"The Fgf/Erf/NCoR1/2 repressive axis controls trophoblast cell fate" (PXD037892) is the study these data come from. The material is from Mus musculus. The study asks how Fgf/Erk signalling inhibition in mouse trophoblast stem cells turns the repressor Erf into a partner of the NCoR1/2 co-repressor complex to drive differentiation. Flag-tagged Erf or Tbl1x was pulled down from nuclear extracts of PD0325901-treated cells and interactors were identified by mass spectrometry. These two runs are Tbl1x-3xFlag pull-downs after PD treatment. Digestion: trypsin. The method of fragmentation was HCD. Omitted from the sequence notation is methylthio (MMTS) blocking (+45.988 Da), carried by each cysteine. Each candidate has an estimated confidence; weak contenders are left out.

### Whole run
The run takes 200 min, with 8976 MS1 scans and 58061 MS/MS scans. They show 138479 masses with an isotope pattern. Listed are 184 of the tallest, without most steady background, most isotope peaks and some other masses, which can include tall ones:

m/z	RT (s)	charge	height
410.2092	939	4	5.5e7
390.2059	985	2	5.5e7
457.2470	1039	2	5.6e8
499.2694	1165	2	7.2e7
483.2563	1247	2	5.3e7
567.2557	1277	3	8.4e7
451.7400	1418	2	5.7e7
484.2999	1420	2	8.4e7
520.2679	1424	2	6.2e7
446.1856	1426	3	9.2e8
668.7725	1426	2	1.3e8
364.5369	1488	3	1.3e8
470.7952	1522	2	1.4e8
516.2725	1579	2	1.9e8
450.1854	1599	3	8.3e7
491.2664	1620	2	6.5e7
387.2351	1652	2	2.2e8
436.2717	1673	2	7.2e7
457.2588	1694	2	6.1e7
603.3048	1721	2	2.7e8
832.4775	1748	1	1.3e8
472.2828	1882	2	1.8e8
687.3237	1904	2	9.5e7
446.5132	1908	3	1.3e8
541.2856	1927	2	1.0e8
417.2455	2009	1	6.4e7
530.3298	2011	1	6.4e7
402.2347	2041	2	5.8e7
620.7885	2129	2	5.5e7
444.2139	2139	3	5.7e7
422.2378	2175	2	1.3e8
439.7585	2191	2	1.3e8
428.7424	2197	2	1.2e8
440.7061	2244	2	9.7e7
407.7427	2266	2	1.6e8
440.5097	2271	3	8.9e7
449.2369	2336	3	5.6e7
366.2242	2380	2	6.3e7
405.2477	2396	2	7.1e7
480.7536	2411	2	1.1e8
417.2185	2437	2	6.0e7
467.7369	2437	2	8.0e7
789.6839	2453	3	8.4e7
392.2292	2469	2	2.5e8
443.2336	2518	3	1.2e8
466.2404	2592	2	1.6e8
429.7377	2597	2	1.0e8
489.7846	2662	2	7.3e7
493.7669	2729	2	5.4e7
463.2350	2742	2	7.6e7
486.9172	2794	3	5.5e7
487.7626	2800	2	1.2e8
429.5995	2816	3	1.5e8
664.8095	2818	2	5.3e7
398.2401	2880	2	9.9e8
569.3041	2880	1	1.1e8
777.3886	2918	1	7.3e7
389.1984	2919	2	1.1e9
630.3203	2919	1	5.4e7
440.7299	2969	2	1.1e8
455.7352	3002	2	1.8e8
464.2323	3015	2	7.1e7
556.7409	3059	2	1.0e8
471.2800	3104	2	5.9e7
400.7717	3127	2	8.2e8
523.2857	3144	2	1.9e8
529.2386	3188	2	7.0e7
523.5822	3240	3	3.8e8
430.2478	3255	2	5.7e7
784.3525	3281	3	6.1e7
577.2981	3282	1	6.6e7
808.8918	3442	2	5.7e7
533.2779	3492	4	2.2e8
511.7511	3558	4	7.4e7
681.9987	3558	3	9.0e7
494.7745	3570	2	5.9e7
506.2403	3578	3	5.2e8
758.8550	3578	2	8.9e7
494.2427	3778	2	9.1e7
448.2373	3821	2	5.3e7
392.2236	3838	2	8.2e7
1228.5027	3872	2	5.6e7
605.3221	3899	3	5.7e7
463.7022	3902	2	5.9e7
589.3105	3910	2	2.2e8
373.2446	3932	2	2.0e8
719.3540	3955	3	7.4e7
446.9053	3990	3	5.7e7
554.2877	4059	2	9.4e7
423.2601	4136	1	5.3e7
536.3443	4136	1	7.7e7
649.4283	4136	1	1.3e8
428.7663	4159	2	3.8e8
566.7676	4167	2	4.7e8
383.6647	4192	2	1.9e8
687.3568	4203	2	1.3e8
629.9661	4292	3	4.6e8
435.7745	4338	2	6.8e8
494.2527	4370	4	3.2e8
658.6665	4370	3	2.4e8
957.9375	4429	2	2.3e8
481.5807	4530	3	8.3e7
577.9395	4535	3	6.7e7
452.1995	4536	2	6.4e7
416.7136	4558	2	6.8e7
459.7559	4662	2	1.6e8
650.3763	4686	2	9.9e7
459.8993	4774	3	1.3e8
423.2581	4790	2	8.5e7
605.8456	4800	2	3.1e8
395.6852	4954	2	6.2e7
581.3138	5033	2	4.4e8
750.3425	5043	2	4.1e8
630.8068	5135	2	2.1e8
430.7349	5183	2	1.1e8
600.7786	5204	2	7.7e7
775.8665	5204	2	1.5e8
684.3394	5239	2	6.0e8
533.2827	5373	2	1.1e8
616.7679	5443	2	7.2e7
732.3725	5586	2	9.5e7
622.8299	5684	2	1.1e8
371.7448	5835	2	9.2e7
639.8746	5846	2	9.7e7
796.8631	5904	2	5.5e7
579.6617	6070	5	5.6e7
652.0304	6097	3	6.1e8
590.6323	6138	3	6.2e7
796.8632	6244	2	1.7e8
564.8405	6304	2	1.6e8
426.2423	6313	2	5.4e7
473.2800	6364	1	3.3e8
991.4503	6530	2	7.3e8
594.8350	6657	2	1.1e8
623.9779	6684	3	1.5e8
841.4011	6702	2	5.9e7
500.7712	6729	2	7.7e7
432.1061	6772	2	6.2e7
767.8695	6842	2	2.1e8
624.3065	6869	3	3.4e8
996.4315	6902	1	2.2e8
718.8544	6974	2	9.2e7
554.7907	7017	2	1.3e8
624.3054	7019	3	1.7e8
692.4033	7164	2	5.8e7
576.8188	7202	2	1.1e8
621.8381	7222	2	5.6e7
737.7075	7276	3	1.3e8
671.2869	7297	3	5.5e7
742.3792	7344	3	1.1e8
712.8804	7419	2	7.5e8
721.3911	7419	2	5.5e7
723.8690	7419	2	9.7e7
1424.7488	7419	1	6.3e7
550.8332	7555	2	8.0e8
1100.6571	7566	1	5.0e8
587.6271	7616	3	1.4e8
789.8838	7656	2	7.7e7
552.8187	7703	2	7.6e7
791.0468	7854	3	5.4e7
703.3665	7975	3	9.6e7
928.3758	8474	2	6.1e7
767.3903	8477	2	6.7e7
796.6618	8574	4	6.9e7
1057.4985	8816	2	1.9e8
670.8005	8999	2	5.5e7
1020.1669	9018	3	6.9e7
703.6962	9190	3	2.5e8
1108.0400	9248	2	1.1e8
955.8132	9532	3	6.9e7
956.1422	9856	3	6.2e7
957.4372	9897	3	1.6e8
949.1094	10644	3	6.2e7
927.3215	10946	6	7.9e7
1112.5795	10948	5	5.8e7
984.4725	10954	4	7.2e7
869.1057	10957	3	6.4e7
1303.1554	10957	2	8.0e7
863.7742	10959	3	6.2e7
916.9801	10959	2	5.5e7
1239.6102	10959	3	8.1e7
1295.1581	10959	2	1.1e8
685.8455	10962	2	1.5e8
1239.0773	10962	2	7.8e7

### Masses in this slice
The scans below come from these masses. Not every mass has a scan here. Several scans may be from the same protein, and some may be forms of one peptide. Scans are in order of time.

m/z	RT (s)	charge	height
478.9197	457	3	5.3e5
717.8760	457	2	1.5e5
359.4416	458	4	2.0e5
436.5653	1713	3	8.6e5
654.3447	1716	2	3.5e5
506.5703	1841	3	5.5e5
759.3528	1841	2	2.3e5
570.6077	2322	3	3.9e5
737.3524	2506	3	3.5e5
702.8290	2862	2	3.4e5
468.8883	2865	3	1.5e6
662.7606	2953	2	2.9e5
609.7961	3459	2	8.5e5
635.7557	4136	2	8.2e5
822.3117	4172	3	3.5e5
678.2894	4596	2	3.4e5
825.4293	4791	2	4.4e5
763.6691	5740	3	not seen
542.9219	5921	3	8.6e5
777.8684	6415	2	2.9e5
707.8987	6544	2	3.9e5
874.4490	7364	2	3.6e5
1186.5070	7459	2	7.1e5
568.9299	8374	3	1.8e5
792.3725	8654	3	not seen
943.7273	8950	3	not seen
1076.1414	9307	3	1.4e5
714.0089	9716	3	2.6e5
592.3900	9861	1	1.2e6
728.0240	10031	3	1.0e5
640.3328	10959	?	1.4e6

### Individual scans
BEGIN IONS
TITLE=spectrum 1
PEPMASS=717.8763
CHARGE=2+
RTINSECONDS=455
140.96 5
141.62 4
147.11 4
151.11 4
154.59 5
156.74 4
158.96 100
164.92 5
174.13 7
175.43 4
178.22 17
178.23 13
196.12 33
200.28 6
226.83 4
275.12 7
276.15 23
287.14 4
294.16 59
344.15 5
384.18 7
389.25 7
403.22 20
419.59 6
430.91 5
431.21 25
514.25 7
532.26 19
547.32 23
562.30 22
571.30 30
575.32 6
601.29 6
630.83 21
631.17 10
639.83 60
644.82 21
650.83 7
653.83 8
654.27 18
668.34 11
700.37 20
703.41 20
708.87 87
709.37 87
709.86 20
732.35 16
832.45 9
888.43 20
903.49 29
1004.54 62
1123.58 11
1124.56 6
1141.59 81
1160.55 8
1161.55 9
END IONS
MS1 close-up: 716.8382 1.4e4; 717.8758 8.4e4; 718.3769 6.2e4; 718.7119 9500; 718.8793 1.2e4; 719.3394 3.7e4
Peak labels:
147.11  y1 +K
389.25  y3 +NK
547.32  y5 +GT
703.41  y7 +GV
832.45  y8 +E
903.49  y9 +A
1004.54  y10 +T
1141.59  y11 +H
571.30  y11++
639.83  y12++ +H
668.34  y13++ +G
294.16  b3 +VGH
431.21  b4 +H
532.26  b5 +T
732.35  b7 +AE
888.43  b9 +GV
644.82  b13++
1123.58  y11-H2O
1124.56  y11-NH3
562.30  y11-H2O++
630.83  y12-H2O++
276.15  b3-H2O
514.25  b5-H2O
403.22  a4
708.87  precursor-H2O++
275.12  HH internal
709.37  precursor-H2O++ 13C
Top candidate: VGHHTAEGVGTNKK
Match confidence: high

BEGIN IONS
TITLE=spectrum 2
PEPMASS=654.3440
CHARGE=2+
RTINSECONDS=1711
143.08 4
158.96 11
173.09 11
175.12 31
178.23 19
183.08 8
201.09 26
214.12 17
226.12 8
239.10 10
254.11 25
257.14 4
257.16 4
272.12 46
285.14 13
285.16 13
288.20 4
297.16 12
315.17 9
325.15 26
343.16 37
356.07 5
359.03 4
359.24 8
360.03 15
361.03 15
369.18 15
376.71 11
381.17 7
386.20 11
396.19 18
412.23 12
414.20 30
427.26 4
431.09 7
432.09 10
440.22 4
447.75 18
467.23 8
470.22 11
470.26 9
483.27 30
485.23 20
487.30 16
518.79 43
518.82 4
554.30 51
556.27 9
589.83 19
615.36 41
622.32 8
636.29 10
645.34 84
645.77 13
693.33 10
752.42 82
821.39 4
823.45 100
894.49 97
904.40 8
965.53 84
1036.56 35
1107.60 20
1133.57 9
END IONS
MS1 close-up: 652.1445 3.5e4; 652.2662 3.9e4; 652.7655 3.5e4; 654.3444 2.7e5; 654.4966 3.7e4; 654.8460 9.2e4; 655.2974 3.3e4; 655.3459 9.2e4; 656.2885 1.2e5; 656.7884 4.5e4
Peak labels:
175.12  y1 +R
288.20  y2 +L
359.24  y3 +A
487.30  y4 +Q
615.36  y5 +Q
752.42  y6 +H
376.71  y6++
823.45  y7 +A
412.23  y7++
894.49  y8 +A
447.75  y8++
965.53  y9 +A
483.27  y9++
1036.56  y10 +A
518.79  y10++
1107.60  y11 +A
554.30  y11++
589.83  y12++ +A
201.09  b2 +EA
272.12  b3 +A
343.16  b4 +A
414.20  b5 +A
485.23  b6 +A
556.27  b7 +A
693.33  b8 +H
821.39  b9 +Q
1133.57  b12 +QAL
183.08  b2-H2O
254.11  b3-H2O
325.15  b4-H2O
396.19  b5-H2O
467.23  b6-H2O
173.09  a2
315.17  a4
386.20  a5
645.34  precursor-H2O++
143.08  AA internal
214.12  AAA internal
285.16  AAAA internal
Top candidate: EAAAAAAHQQALR
Match confidence: high

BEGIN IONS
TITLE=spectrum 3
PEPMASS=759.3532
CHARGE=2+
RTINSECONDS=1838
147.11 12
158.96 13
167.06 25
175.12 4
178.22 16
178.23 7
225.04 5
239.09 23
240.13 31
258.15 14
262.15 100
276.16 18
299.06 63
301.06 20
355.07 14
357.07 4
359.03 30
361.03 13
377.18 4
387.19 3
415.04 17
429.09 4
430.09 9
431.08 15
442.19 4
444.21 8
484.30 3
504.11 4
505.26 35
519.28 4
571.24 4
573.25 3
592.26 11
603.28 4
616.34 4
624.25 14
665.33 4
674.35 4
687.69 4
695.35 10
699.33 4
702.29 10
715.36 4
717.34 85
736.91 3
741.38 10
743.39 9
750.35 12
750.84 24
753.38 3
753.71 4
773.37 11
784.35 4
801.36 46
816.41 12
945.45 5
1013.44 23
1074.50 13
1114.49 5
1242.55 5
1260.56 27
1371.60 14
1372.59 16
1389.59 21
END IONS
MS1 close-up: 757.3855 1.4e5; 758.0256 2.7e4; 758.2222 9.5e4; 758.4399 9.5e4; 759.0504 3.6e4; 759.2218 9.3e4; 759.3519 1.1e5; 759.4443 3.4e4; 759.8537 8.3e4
Peak labels:
147.11  y1 +K
276.16  y2 +E
505.26  y4 +TQ
717.34  y6 +PD
816.41  y7 +V
945.45  y8 +E
1074.50  y9 +E
1260.56  y11 +GE
1389.59  y12 +E
258.15  b2 +KE
444.21  b4 +GE
573.25  b5 +E
702.29  b6 +E
801.36  b7 +V
1013.44  b9 +PD
1114.49  b10 +T
1242.55  b11 +Q
1371.60  b12 +E
387.19  y3-NH3
699.33  y6-H2O
240.13  b2-H2O
773.37  a7
750.35  precursor-H2O++
750.84  precursor-NH3++
442.19  PDTQ internal
571.24  PDTQE internal
1372.59  b12 13C
Top candidate: KEGEEEVPDTQEK
Match confidence: high

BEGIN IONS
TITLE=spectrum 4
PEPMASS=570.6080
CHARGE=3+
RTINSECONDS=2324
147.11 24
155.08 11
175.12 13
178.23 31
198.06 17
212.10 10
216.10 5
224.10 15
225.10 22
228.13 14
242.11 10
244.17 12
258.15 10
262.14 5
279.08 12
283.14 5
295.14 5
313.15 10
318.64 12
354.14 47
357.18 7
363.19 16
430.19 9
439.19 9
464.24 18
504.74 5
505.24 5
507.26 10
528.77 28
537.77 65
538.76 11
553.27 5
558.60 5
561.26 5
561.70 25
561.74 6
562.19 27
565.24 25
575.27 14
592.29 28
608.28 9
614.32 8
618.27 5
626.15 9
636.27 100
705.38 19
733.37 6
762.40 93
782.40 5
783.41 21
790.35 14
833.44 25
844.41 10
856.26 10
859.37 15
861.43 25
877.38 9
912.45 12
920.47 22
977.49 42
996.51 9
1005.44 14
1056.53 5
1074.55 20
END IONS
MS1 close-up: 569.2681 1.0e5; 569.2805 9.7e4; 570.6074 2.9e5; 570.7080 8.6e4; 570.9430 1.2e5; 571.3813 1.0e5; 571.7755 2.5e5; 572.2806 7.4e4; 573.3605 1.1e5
Peak labels:
147.11  y1 +K
363.19  y3 +SE
464.24  y4 +T
592.29  y5 +Q
705.38  y6 +I
762.40  y7 +G
833.44  y8 +A
920.47  y9 +S
977.49  y10 +G
1074.55  y11 +P
537.77  y11++
225.10  b2 +SH
354.14  b3 +E
565.24  b5 +PN
636.27  b6 +A
318.64  b6++
790.35  b8 +PG
877.38  b9 +S
439.19  b9++
1005.44  b11 +AG
258.15  y2-H2O
575.27  y5-NH3
1056.53  y11-H2O
528.77  y11-H2O++
618.27  b6-H2O
859.37  b9-H2O
430.19  b9-H2O++
608.28  a6
155.08  PG internal
212.10  PN internal
216.10  GSA internal
224.10  PGS-H2O internal
242.11  PGS internal
283.14  PNA internal
313.15  APGS internal
Top candidate: SHEPNAPGSAGIQTSEK
Match confidence: high

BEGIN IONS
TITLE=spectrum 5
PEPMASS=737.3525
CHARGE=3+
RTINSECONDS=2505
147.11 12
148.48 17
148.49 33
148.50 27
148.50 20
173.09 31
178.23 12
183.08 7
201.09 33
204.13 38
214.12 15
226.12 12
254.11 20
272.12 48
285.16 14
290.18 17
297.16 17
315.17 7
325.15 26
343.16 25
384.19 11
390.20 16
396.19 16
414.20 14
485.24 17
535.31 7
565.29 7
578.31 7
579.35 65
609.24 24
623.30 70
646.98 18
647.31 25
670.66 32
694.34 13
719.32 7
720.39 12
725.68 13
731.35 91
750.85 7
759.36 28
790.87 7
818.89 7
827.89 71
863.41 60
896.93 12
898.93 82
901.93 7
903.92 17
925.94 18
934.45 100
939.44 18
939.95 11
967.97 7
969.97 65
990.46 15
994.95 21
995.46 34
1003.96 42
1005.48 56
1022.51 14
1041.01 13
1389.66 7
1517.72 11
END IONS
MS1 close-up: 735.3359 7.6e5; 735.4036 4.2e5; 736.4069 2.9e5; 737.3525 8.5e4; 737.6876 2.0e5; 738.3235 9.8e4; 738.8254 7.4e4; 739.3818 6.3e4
Compared with scan 2, the neutral mass is about 902.36 Da heavier. Shared peaks include that scan's b2, b3, b4, b5 and b6. Shifted by that mass, divided by the ion's charge: that scan's y4 to 1389.66 (y13 here), y5 to 1517.72 (y14 here), y6++ to 827.89 (y15++ here), y7++ to 863.41 (y16++ here), y8++ to 898.93 (y17++ here).
Peak labels:
204.13  y2 +KG
390.20  y4 +GE
1389.66  y13
1517.72  y14 +Q
759.36  y14++
827.89  y15++ +H
863.41  y16++ +A
898.93  y17++ +A
934.45  y18++ +A
969.97  y19++ +A
646.98  y19+++
1005.48  y20++ +A
670.66  y20+++
1041.01  y21++ +A
694.34  y21+++
201.09  b2 +EA
272.12  b3 +A
343.16  b4 +A
414.20  b5 +A
485.24  b6 +A
939.44  b19++
1003.96  b20++ +E
315.17  y3-H2O
750.85  y14-NH3++
818.89  y15-H2O++
925.94  y18-NH3++
183.08  b2-H2O
254.11  b3-H2O
325.15  b4-H2O
396.19  b5-H2O
901.93  b18-H2O++
994.95  b20-H2O++
995.46  b20-NH3++
173.09  a2
731.35  precursor-H2O+++
214.12  AAA internal
285.16  AAAA internal
647.31  y19+++ 13C
Top candidate: EAAAAAAHQQALREESGEGEKG
Match confidence: high

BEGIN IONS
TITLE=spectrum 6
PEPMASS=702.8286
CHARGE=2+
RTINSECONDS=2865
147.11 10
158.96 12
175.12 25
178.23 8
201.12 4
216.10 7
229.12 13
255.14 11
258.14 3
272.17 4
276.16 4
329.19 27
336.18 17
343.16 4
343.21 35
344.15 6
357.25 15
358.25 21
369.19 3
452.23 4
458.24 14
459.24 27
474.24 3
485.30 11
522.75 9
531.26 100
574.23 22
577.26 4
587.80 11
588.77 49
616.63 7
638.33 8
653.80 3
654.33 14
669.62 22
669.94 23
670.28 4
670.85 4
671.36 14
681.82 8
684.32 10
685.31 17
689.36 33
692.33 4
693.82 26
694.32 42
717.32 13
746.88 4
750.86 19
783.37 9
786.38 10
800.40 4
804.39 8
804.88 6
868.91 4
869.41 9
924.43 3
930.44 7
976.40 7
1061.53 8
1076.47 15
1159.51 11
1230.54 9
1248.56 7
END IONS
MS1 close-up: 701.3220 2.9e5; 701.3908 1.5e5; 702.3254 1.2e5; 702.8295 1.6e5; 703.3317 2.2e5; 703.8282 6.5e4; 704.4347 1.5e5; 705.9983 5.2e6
Peak labels:
175.12  y1 +R
329.19  y3 +PG
485.30  y4 +R
671.36  y6 +GE
336.18  y6++
800.40  y7 +E
474.24  y8++ +F
531.26  y9++ +N
588.77  y10++ +D
229.12  b2 +VE
344.15  b3 +D
1076.47  b9
1230.54  b11 +PG
654.33  y6-NH3
783.37  y7-NH3
930.44  y8-NH3
522.75  y9-NH3++
1159.51  y10-NH3
201.12  a2
693.82  precursor-H2O++
694.32  precursor-NH3++
Top candidate: VEDNFEGERPGR
Match confidence: high

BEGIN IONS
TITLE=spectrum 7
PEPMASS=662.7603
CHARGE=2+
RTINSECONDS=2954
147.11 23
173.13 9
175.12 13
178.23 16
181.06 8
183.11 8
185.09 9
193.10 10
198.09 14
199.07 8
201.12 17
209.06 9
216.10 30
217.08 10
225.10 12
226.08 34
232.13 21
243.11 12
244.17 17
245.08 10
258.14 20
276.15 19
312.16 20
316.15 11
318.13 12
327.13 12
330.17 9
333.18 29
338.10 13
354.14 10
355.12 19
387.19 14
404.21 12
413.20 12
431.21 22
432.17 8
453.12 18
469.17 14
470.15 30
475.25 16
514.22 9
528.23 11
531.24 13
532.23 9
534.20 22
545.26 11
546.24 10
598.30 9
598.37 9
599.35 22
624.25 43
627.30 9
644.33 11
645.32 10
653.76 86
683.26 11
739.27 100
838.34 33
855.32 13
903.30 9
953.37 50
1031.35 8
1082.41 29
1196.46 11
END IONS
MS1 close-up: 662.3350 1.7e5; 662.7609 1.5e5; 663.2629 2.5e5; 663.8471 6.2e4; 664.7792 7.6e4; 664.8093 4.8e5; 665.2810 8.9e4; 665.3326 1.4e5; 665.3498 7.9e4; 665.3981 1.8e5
Peak labels:
147.11  y1 +K
276.15  y2 +E
404.21  y3 +Q
475.25  y4 +A
624.25  y5 +C
739.27  y6 +D
838.34  y7 +V
953.37  y8 +D
1082.41  y9 +E
1196.46  y10 +N
243.11  b2 +QN
258.14  y2-H2O
387.19  y3-NH3
225.10  b2-H2O
226.08  b2-NH3
354.14  b3-H2O
355.12  b3-NH3
469.17  b4-H2O
470.15  b4-NH3
683.26  b6-H2O
903.30  b8-H2O
1031.35  b9-H2O
653.76  precursor-H2O++
217.08  ED-CO internal
245.08  ED internal
Top candidate: QNEDVDCAQEK
Match confidence: high

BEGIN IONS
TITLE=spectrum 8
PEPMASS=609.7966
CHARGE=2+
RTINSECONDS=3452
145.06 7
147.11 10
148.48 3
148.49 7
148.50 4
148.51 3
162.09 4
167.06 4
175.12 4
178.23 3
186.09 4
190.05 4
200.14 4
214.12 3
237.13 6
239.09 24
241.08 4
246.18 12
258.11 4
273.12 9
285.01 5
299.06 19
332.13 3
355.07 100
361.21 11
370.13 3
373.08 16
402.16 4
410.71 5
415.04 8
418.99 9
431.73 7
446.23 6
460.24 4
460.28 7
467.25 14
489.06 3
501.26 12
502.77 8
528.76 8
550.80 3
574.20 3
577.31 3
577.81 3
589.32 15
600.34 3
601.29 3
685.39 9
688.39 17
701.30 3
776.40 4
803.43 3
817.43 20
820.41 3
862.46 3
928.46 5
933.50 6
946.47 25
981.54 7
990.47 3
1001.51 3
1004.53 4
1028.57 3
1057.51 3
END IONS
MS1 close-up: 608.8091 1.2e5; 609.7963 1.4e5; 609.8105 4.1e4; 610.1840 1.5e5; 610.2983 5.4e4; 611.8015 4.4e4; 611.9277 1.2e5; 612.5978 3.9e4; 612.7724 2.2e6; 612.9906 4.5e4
Peak labels:
147.11  y1 +K
246.18  y2 +V
361.21  y3 +D
460.28  y4 +V
589.32  y5 +E
688.39  y6 +V
817.43  y7 +E
946.47  y8 +E
145.06  b2 +SG
273.12  b3 +Q
402.16  b4 +E
928.46  y8-H2O
1057.51  y9-NH3
528.76  y9-H2O++
601.29  precursor-NH3++
Top candidate: SGQEEVEVDVK
Match confidence: high

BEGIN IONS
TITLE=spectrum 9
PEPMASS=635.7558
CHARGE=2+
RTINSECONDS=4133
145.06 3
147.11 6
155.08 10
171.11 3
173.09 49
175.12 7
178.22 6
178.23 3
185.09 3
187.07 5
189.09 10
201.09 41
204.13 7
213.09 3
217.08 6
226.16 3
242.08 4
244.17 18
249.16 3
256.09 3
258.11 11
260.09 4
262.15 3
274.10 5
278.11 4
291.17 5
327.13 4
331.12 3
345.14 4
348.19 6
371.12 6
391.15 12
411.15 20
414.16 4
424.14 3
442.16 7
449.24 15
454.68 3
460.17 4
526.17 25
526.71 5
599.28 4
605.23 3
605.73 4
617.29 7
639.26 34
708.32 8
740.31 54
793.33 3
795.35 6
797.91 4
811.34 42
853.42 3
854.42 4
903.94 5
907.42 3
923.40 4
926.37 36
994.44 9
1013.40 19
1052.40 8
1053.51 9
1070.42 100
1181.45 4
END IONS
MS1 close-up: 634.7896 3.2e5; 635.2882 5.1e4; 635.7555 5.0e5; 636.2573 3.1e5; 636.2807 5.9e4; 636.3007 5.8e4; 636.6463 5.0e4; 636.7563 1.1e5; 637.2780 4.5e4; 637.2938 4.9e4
Peak labels:
175.12  y1 +R
262.15  y2 +S
411.15  y3 +C
526.17  y4 +D
639.26  y5 +L
740.31  y6 +T
811.34  y7 +A
926.37  y8 +D
1013.40  y9 +S
1070.42  y10 +G
201.09  b2 +AE
258.11  b3 +G
345.14  b4 +S
460.17  b5 +D
793.33  y7-H2O
454.68  y8-H2O++
1052.40  y10-H2O
526.71  y10-H2O++
1181.45  y11-H2O
327.13  b4-H2O
442.16  b5-H2O
173.09  a2
145.06  GS internal
187.07  EG internal
242.08  GSD-H2O internal
256.09  EGS-H2O internal
260.09  GSD internal
274.10  EGS internal
331.12  GSDA internal
Top candidate: AEGSDATLDCSR
Match confidence: high

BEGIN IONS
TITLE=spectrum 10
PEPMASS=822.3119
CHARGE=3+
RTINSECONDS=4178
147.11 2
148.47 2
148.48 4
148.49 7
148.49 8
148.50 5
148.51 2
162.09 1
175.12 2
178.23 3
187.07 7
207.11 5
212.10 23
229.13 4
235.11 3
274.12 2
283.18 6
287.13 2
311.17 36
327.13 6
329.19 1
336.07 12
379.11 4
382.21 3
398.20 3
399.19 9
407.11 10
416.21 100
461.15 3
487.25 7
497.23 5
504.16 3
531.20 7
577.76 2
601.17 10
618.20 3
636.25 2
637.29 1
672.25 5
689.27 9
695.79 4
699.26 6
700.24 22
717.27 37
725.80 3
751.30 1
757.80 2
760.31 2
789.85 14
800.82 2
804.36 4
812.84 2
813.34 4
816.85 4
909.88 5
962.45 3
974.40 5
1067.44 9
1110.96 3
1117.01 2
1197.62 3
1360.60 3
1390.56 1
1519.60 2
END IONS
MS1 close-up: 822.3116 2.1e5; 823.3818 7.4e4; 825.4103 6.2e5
Peak labels: nothing assigned
Top candidate: no reliable match

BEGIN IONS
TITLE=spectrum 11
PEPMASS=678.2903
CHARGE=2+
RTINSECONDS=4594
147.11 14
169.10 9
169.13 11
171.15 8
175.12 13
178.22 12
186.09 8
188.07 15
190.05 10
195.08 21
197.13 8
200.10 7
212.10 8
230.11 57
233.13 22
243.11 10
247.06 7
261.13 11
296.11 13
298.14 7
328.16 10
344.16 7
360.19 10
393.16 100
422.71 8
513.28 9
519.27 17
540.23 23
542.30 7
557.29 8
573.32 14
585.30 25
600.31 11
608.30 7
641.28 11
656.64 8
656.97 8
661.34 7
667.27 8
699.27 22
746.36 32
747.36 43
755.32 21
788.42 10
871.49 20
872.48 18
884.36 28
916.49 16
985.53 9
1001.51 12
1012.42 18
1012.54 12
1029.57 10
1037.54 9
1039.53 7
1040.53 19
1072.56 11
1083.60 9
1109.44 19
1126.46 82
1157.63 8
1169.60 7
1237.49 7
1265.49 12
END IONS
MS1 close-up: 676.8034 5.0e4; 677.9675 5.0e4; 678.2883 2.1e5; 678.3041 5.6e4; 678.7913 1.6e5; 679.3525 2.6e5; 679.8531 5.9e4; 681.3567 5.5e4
Peak labels:
147.11  y1 +K
296.11  y2 +C
393.16  y3 +P
540.23  y4 +F
641.28  y5 +T
755.32  y6 +N
884.36  y7 +E
1012.42  y8 +Q
1126.46  y9 +N
230.11  b2 +TQ
344.16  b3 +N
1109.44  y9-NH3
1237.49  y10-NH3
212.10  b2-H2O
Top candidate: TQNQENTFPCK
Match confidence: high

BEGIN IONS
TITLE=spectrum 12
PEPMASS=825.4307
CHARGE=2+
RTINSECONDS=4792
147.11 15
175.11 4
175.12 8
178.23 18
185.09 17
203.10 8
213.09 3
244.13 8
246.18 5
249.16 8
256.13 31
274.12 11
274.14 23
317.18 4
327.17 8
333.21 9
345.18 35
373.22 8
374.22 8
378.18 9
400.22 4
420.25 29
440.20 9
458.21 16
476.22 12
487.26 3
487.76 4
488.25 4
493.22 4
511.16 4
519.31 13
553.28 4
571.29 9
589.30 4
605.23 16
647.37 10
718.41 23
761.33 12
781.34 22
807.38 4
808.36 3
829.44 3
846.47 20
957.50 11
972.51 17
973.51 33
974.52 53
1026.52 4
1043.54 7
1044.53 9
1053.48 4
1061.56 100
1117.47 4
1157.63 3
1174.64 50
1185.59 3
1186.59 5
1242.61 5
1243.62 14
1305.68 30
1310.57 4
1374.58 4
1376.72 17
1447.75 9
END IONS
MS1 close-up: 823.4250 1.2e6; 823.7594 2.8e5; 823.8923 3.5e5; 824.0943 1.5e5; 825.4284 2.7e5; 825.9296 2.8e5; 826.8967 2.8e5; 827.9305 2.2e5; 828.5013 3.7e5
Peak labels:
147.11  y1 +K
246.18  y2 +V
333.21  y3 +S
420.25  y4 +S
519.31  y5 +V
647.37  y6 +Q
718.41  y7 +A
846.47  y8 +Q
974.52  y9 +Q
487.76  y9++
1061.56  y10 +S
1174.64  y11 +L
1305.68  y12 +M
1376.72  y13 +A
1447.75  y14 +A
203.10  b2 +TT
274.14  b3 +A
345.18  b4 +A
476.22  b5 +M
589.30  b6 +L
829.44  y8-NH3
957.50  y9-NH3
1043.54  y10-H2O
1044.53  y10-NH3
185.09  b2-H2O
256.13  b3-H2O
327.17  b4-H2O
458.21  b5-H2O
571.29  b6-H2O
175.11  a2
317.18  a4
244.13  TAA internal
274.12  AAM internal
Top candidate: TTAAMLSQQAQVSSVK
Match confidence: high

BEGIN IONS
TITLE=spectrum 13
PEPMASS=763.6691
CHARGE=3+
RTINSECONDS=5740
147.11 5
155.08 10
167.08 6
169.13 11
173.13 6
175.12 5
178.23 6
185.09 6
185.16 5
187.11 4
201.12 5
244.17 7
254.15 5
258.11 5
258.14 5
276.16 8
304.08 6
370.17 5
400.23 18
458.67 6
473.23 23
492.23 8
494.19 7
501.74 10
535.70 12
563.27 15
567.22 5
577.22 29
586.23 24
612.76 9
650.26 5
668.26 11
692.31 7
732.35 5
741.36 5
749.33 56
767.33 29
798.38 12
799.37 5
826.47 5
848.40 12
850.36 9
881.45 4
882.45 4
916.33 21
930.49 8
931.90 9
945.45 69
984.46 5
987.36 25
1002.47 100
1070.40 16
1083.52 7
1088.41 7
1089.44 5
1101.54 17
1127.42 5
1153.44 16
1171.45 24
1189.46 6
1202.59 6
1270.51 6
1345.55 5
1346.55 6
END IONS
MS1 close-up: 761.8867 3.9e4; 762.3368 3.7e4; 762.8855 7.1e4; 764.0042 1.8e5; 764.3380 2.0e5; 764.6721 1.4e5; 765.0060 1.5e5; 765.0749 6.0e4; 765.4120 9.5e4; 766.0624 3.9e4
Peak labels:
175.12  y1 +R
400.23  y3 +PQ
Top candidate: LGEQYSCYGDGGKQELDPQR
Match confidence: low
Probable second peptide in the scan: DAEHNTVCATTVGPVGEASEEK (3+, m/z 764.00): y1 147.11, y2 276.16, y4 492.23, y5 563.27, b5 567.22, b6 668.26, y6 692.31, y7 749.33, b7 767.33, y8 848.40, b8 916.33, y9 945.45, b9 987.36, y10 1002.47, b10 1088.41, y11 1101.54, b11 1189.46, y12 1202.59, b13 1345.55

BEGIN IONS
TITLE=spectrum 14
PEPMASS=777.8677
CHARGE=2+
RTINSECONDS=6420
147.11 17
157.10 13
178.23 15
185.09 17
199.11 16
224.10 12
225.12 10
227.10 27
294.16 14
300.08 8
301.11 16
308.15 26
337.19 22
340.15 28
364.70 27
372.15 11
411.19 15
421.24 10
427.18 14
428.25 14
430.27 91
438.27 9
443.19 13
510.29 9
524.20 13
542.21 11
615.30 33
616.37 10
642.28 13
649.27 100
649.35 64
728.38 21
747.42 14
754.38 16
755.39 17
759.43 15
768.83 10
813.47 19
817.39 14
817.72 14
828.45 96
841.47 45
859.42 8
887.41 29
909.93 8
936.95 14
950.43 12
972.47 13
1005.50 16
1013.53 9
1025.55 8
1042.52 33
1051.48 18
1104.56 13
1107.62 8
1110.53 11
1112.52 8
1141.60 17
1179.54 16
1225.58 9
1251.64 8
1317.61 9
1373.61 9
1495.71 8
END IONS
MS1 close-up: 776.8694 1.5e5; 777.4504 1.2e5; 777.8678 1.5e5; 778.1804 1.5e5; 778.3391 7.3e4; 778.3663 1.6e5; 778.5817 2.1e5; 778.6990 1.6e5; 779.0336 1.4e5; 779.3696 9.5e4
Peak labels:
147.11  y1 +K
430.27  y4 +PSV
616.37  y6 +SV
828.45  y8 +PD
1013.53  y10 +GQ
225.12  b2 +[-17.0265]-QL
340.15  b3 +D
427.18  b4 +S
542.21  b5 +D
524.20  b5-H2O
301.11  DGQ internal
Top candidate: [-17.0265]-QLDSDGQPDSVPSVK
Match confidence: high

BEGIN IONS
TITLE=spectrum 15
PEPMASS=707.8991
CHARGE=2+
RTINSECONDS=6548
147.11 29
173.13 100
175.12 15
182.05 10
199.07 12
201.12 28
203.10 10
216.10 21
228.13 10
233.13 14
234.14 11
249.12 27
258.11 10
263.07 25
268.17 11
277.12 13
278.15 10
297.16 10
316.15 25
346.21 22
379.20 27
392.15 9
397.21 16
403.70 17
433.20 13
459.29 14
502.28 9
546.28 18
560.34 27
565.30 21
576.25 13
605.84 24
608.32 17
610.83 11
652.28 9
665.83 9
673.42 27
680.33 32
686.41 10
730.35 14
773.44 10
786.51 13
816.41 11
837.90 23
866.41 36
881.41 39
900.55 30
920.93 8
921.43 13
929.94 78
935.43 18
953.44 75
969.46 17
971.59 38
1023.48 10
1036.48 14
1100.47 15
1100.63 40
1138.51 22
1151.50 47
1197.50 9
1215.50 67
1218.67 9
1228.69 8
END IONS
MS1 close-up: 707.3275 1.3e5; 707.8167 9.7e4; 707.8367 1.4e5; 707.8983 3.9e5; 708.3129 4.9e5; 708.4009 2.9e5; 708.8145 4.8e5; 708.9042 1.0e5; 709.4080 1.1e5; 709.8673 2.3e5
Peak labels:
147.11  y1 +K
346.21  y3 +AQ
459.29  y4 +L
560.34  y5 +T
673.42  y6 +L
786.51  y7 +L
900.55  y8 +N
971.59  y9 +A
1100.63  y10 +E
1228.69  y11 +Q
605.84  y11-H2O++
297.16  b3-H2O
Top candidate: VSQEANLLTLAQK
Match confidence: high
Probable second peptide in the scan: SIDM[+15.9949]SWDSVTMK (2+, m/z 708.31): b2 201.12, y2 278.15, b3 316.15, y3 379.20, y5 565.30, y6 680.33, y7 866.41, y8 953.44, y9 1100.47, y10 1215.50

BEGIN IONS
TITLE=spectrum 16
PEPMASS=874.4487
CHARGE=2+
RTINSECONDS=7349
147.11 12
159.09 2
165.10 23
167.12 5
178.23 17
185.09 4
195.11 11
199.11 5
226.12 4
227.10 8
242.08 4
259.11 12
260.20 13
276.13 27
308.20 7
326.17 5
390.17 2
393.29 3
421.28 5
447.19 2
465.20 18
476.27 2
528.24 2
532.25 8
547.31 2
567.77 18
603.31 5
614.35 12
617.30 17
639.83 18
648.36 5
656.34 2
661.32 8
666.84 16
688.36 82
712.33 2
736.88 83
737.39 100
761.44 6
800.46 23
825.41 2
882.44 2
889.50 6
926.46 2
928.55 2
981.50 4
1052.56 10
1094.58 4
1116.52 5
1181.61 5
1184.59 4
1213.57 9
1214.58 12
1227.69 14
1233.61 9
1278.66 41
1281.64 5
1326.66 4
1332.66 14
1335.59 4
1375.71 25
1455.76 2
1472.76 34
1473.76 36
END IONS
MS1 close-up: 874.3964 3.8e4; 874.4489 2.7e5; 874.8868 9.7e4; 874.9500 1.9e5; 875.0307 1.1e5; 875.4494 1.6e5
Peak labels:
147.11  y1 +K
260.20  y2 +L
476.27  y4 +SE
547.31  y5 +A
648.36  y6 +T
761.44  y7 +L
889.50  y8 +Q
1052.56  y9 +Y
1181.61  y10 +E
1278.66  y11 +P
639.83  y11++
1375.71  y12 +P
688.36  y12++
1472.76  y13 +P
736.88  y13++
276.13  b2 +FQ
259.11  b2-NH3
167.12  PP-CO internal
195.11  PP internal
199.11  PE-CO internal
226.12  QP internal
227.10  PE internal
390.17  PEY internal
712.33  PPPEYQ internal
737.39  y13++ 13C
1473.76  y13 13C
Top candidate: FQPPPEYQLTASELK
Match confidence: high

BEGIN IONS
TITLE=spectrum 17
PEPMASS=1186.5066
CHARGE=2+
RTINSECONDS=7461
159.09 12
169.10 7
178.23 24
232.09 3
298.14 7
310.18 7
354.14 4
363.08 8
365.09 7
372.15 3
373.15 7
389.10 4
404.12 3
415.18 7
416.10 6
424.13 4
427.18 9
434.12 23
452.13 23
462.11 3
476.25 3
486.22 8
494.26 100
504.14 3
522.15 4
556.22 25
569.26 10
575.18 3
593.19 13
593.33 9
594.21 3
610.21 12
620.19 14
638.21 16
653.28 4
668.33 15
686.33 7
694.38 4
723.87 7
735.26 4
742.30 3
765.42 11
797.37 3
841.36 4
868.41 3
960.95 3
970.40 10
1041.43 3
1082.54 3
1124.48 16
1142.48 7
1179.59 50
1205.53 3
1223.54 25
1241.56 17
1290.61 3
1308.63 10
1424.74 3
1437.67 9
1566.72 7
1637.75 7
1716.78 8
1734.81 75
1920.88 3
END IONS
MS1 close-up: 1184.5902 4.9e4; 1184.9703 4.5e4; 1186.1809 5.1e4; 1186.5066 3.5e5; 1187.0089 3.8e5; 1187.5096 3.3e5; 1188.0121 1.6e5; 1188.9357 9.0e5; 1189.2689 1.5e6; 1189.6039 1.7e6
Peak labels:
310.18  y2 +YK
494.26  y4 +PS
593.33  y5 +V
694.38  y6 +T
765.42  y7 +A
1082.54  y10 +STE
1179.59  y11 +P
1308.63  y12 +E
1437.67  y13 +E
1566.72  y14 +E
1637.75  y15 +A
1734.81  y16 +P
1920.88  y17 +W
960.95  y17++
232.09  b3 +SGS
452.13  b5 +CA
638.21  b6 +W
735.26  b7 +P
476.25  y4-H2O
1290.61  y12-H2O
1716.78  y16-H2O
363.08  b4-H2O
434.12  b5-H2O
620.19  b6-H2O
424.13  a5
610.21  a6
169.10  PA internal
298.14  PAE internal
365.09  GSCA internal
415.18  EPST internal
427.18  PAEE internal
486.22  PSTEA internal
556.22  PAEEE internal
653.28  PAEEEP internal
159.09  imm(W)
Top candidate: SGSCAWPAEEEPSTEATVPSYK
Match confidence: high

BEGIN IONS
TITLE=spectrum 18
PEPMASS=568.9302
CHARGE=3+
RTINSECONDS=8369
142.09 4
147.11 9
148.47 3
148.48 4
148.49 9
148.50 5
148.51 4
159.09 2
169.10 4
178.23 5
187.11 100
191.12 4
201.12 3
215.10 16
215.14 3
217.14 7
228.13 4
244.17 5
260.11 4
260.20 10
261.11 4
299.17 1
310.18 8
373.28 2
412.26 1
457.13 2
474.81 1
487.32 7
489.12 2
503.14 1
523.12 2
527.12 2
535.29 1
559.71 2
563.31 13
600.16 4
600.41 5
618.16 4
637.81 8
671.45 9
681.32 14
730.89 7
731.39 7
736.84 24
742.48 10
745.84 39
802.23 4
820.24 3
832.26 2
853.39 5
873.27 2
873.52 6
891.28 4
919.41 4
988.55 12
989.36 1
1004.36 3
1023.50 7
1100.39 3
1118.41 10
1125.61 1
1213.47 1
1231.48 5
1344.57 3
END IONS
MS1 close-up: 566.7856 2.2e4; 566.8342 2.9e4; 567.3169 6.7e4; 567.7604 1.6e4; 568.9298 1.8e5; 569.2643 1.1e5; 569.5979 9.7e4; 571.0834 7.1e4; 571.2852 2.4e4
Peak labels:
147.11  y1 +K
260.20  y2 +L
373.28  y3 +I
487.32  y4 +N
244.17  y4++
600.41  y5 +L
671.45  y6 +A
742.48  y7 +A
873.52  y8 +M
988.55  y9 +D
1125.61  y10 +H
563.31  y10++
637.81  y11++ +C
681.32  y12++ +S
745.84  y13++ +E
215.10  b2 +DV
832.26  b7
736.84  y13-H2O++
187.11  a2
228.13  LN internal
299.17  ALN internal
412.26  ALNI internal
489.12  SCHD internal
503.14  ESCH internal
Top candidate: DVESCHDMAALNILK
Match confidence: high

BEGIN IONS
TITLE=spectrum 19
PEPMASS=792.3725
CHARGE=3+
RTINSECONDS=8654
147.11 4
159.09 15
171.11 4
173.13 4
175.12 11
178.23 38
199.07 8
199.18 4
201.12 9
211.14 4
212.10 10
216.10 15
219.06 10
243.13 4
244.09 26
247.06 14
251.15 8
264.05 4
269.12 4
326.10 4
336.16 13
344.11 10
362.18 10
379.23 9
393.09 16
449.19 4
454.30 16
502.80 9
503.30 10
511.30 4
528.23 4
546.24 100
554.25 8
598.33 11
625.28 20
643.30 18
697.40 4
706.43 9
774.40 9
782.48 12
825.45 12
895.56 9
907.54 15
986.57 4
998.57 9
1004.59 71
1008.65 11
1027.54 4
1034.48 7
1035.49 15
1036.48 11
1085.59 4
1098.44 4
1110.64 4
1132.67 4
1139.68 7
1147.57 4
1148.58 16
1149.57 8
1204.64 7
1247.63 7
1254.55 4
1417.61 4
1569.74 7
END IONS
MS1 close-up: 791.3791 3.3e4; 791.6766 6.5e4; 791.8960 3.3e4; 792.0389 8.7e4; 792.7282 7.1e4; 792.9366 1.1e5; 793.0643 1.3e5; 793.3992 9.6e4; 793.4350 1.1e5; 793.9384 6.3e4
Peak labels:
147.11  y1 +K
511.30  y5
598.33  y6 +S
697.40  y7 +V
907.54  y9 +PL
1004.59  y10 +P
502.80  y10++
244.09  b2 +NE
393.09  b3 +C
986.57  y10-H2O
216.10  a2
449.19  CVSL internal
503.30  y10++ 13C
Top candidate: NECVSLINCSSQPPLVSHGIGK picked at isotope +1
Match confidence: fairly high

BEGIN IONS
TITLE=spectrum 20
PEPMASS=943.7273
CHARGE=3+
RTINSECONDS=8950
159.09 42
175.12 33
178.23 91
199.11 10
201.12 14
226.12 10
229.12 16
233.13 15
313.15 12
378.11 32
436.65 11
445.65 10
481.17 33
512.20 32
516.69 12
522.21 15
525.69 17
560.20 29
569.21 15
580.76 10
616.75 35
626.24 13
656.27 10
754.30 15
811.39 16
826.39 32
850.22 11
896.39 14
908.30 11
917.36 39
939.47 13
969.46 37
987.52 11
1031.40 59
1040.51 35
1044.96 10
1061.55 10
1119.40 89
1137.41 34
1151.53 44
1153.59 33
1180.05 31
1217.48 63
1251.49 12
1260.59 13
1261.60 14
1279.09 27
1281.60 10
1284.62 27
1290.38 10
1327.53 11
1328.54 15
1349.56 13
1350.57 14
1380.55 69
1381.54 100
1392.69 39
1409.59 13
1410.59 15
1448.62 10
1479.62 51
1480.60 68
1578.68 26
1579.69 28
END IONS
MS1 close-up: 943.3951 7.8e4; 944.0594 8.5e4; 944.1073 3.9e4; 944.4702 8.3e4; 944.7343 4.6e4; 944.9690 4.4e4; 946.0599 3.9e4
Peak labels: nothing assigned
Top candidate: no peptide assigned

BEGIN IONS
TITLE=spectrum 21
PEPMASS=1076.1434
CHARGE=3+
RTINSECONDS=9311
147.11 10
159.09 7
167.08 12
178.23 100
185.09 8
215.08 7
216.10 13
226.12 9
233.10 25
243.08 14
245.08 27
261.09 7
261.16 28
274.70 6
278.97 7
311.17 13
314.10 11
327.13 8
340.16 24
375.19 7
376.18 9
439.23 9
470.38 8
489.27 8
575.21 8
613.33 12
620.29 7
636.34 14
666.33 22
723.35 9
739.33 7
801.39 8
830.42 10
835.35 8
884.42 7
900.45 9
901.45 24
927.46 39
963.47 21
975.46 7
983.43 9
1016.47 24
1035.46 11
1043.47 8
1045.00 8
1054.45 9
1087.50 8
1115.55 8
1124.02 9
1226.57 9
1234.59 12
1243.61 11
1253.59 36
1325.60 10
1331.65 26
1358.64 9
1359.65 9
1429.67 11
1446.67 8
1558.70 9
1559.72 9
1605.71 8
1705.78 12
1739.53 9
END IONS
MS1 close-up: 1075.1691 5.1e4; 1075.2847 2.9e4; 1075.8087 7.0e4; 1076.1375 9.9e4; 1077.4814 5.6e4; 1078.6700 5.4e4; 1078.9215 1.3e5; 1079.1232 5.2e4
Peak labels:
147.11  y1 +K
261.16  y2 +N
376.18  y3 +D
489.27  y4 +L
636.34  y5 +F
830.42  y7 +GH
901.45  y8 +A
1016.47  y9 +D
1115.55  y10 +V
1243.61  y11 +Q
1358.64  y12 +D
1429.67  y13 +A
1558.70  y14 +E
1705.78  y15 +F
1253.59  y23++
261.09  b2 +EM
884.42  y8-NH3
1226.57  y11-NH3
243.08  b2-H2O
233.10  a2
340.16  QPGG internal
439.23  PGGQV internal
1359.65  y12 13C
Top candidate: EMEDSQPGGQVTNFFEADQVDAGHFLDNK picked at isotope +1
Match confidence: high

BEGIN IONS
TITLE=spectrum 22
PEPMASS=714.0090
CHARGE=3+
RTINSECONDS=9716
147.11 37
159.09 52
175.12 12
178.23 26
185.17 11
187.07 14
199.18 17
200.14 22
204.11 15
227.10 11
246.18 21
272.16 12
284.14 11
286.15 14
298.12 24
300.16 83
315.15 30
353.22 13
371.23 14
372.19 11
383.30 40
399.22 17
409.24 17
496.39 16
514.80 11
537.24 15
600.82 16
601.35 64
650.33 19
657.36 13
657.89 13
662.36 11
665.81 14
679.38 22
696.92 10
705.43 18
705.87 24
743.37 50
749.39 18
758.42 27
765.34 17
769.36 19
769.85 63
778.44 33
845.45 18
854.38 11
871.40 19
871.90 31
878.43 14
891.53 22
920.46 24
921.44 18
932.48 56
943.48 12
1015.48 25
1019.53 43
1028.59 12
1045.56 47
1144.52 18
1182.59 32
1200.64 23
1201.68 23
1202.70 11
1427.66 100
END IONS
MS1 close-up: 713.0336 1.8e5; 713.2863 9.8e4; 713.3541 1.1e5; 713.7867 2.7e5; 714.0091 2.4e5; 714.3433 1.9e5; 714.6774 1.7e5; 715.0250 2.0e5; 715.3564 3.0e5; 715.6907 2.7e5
Peak labels:
147.11  y1 +K
765.34  y6
878.43  y7 +L
1015.48  y8 +H
1144.52  y9 +E
665.81  y10++ +W
1427.66  y11 +P
871.40  y13++ +WQ
187.07  b2 +AD
300.16  b3 +L
399.22  b4 +V
769.36  y12-H2O++
769.85  y12-NH3++
272.16  a3
371.23  a4
159.09  imm(W)
871.90  y13++ 13C
Top candidate: ADLVWQPWEHLESSWEK
Match confidence: high

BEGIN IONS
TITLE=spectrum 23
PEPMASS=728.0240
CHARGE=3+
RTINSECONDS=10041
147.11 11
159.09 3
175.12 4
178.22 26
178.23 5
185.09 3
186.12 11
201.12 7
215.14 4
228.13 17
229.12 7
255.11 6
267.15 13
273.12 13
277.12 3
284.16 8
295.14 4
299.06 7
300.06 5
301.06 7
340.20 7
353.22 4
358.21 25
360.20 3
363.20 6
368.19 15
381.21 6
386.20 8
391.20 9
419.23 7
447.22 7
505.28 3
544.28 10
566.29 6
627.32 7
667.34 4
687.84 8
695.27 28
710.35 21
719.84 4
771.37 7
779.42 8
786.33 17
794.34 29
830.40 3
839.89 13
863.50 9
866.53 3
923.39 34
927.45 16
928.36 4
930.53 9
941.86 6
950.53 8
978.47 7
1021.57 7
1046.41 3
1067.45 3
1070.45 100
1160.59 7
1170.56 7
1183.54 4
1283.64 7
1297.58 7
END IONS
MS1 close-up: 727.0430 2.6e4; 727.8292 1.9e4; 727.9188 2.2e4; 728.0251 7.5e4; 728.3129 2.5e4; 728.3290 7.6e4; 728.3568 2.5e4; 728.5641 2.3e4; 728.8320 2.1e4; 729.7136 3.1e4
Peak labels:
147.11  y1 +K
786.33  y7
771.37  y13++
839.89  y14++ +H
228.13  b2 +LN
391.20  b3 +Y
1170.56  b9
1283.64  b10 +L
363.20  a3
159.09  imm(W)
Top candidate: LNYIHWVEDLIGHQDSDK
Match confidence: fairly high
Probable second peptide in the scan: GTGGIFEVCWNAR (2+, m/z 728.33): y1 175.12, b4 273.12, y3 360.20, b5 386.20, y5 695.27, y6 794.34, y7 923.39, y8 1070.45, y9 1183.54, y11 1297.58

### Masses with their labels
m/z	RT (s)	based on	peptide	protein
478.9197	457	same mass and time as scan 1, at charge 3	VGHHTAEGVGTNKK	Stau1
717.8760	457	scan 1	VGHHTAEGVGTNKK	Stau1
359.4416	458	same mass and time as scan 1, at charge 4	VGHHTAEGVGTNKK	Stau1
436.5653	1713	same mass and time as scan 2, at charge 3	EAAAAAAHQQALR	Mideas
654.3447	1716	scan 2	EAAAAAAHQQALR	Mideas
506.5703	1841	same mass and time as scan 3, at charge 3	KEGEEEVPDTQEK	Mideas
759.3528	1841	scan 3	KEGEEEVPDTQEK	Mideas
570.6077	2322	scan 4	SHEPNAPGSAGIQTSEK	Mideas
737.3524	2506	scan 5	EAAAAAAHQQALREESGEGEKG	Mideas
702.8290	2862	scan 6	VEDNFEGERPGR	Bend3
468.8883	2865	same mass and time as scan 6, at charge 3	VEDNFEGERPGR	Bend3
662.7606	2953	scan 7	QNEDVDCAQEK	Cnot8
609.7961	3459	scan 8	SGQEEVEVDVK	Mideas
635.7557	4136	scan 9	AEGSDATLDCSR	Bend3
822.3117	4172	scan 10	no label	-
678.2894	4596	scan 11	TQNQENTFPCK	Mideas
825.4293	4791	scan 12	TTAAMLSQQAQVSSVK	Mideas
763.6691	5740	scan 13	LGEQYSCYGDGGKQELDPQR (uncertain)	Bend3, if the peptide is right
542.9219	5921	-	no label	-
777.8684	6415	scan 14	[-17.0265]-QLDSDGQPDSVPSVK	Bend3
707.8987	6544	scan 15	VSQEANLLTLAQK	Mideas
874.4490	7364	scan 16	FQPPPEYQLTASELK	Bend3
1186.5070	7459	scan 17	SGSCAWPAEEEPSTEATVPSYK	Bend3
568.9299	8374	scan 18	DVESCHDMAALNILK	Stau1
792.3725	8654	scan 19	NECVSLINCSSQPPLVSHGIGK picked at isotope +1	Stau1
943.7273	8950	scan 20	no label	-
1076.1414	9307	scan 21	EMEDSQPGGQVTNFFEADQVDAGHFLDNK picked at isotope +1	Bend3
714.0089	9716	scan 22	ADLVWQPWEHLESSWEK	Mideas
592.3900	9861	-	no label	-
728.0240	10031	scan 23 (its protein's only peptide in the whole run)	LNYIHWVEDLIGHQDSDK	Mettl16 (rests on one peptide)
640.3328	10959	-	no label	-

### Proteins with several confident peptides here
- Scans 1, 18 and 19: 3 peptides of Double-stranded RNA-binding protein Staufen homolog 1 (Stau1, Q9Z108). These scans cover residues 235-248 and 425-461 of its 487 residues.
- Scans 2, 3, 4, 5, 8, 11, 12, 15 and 22: 9 peptides of Mitotic deacetylase associated SANT domain protein (Mideas, E9Q2I4). These scans cover residues 83-98, 455-467, 741-757, 890-900, 932-944, 980-996, 1023-1033 and 1068-1089 of its 1089 residues.
- Scans 6, 9, 14, 16, 17 and 21: 6 peptides of BEN domain-containing protein 3 (Bend3, Q6PAL0). These scans cover residues 21-32, 57-71, 105-126, 237-251, 341-369 and 510-521 of its 825 residues. Scan 13 may belong here too.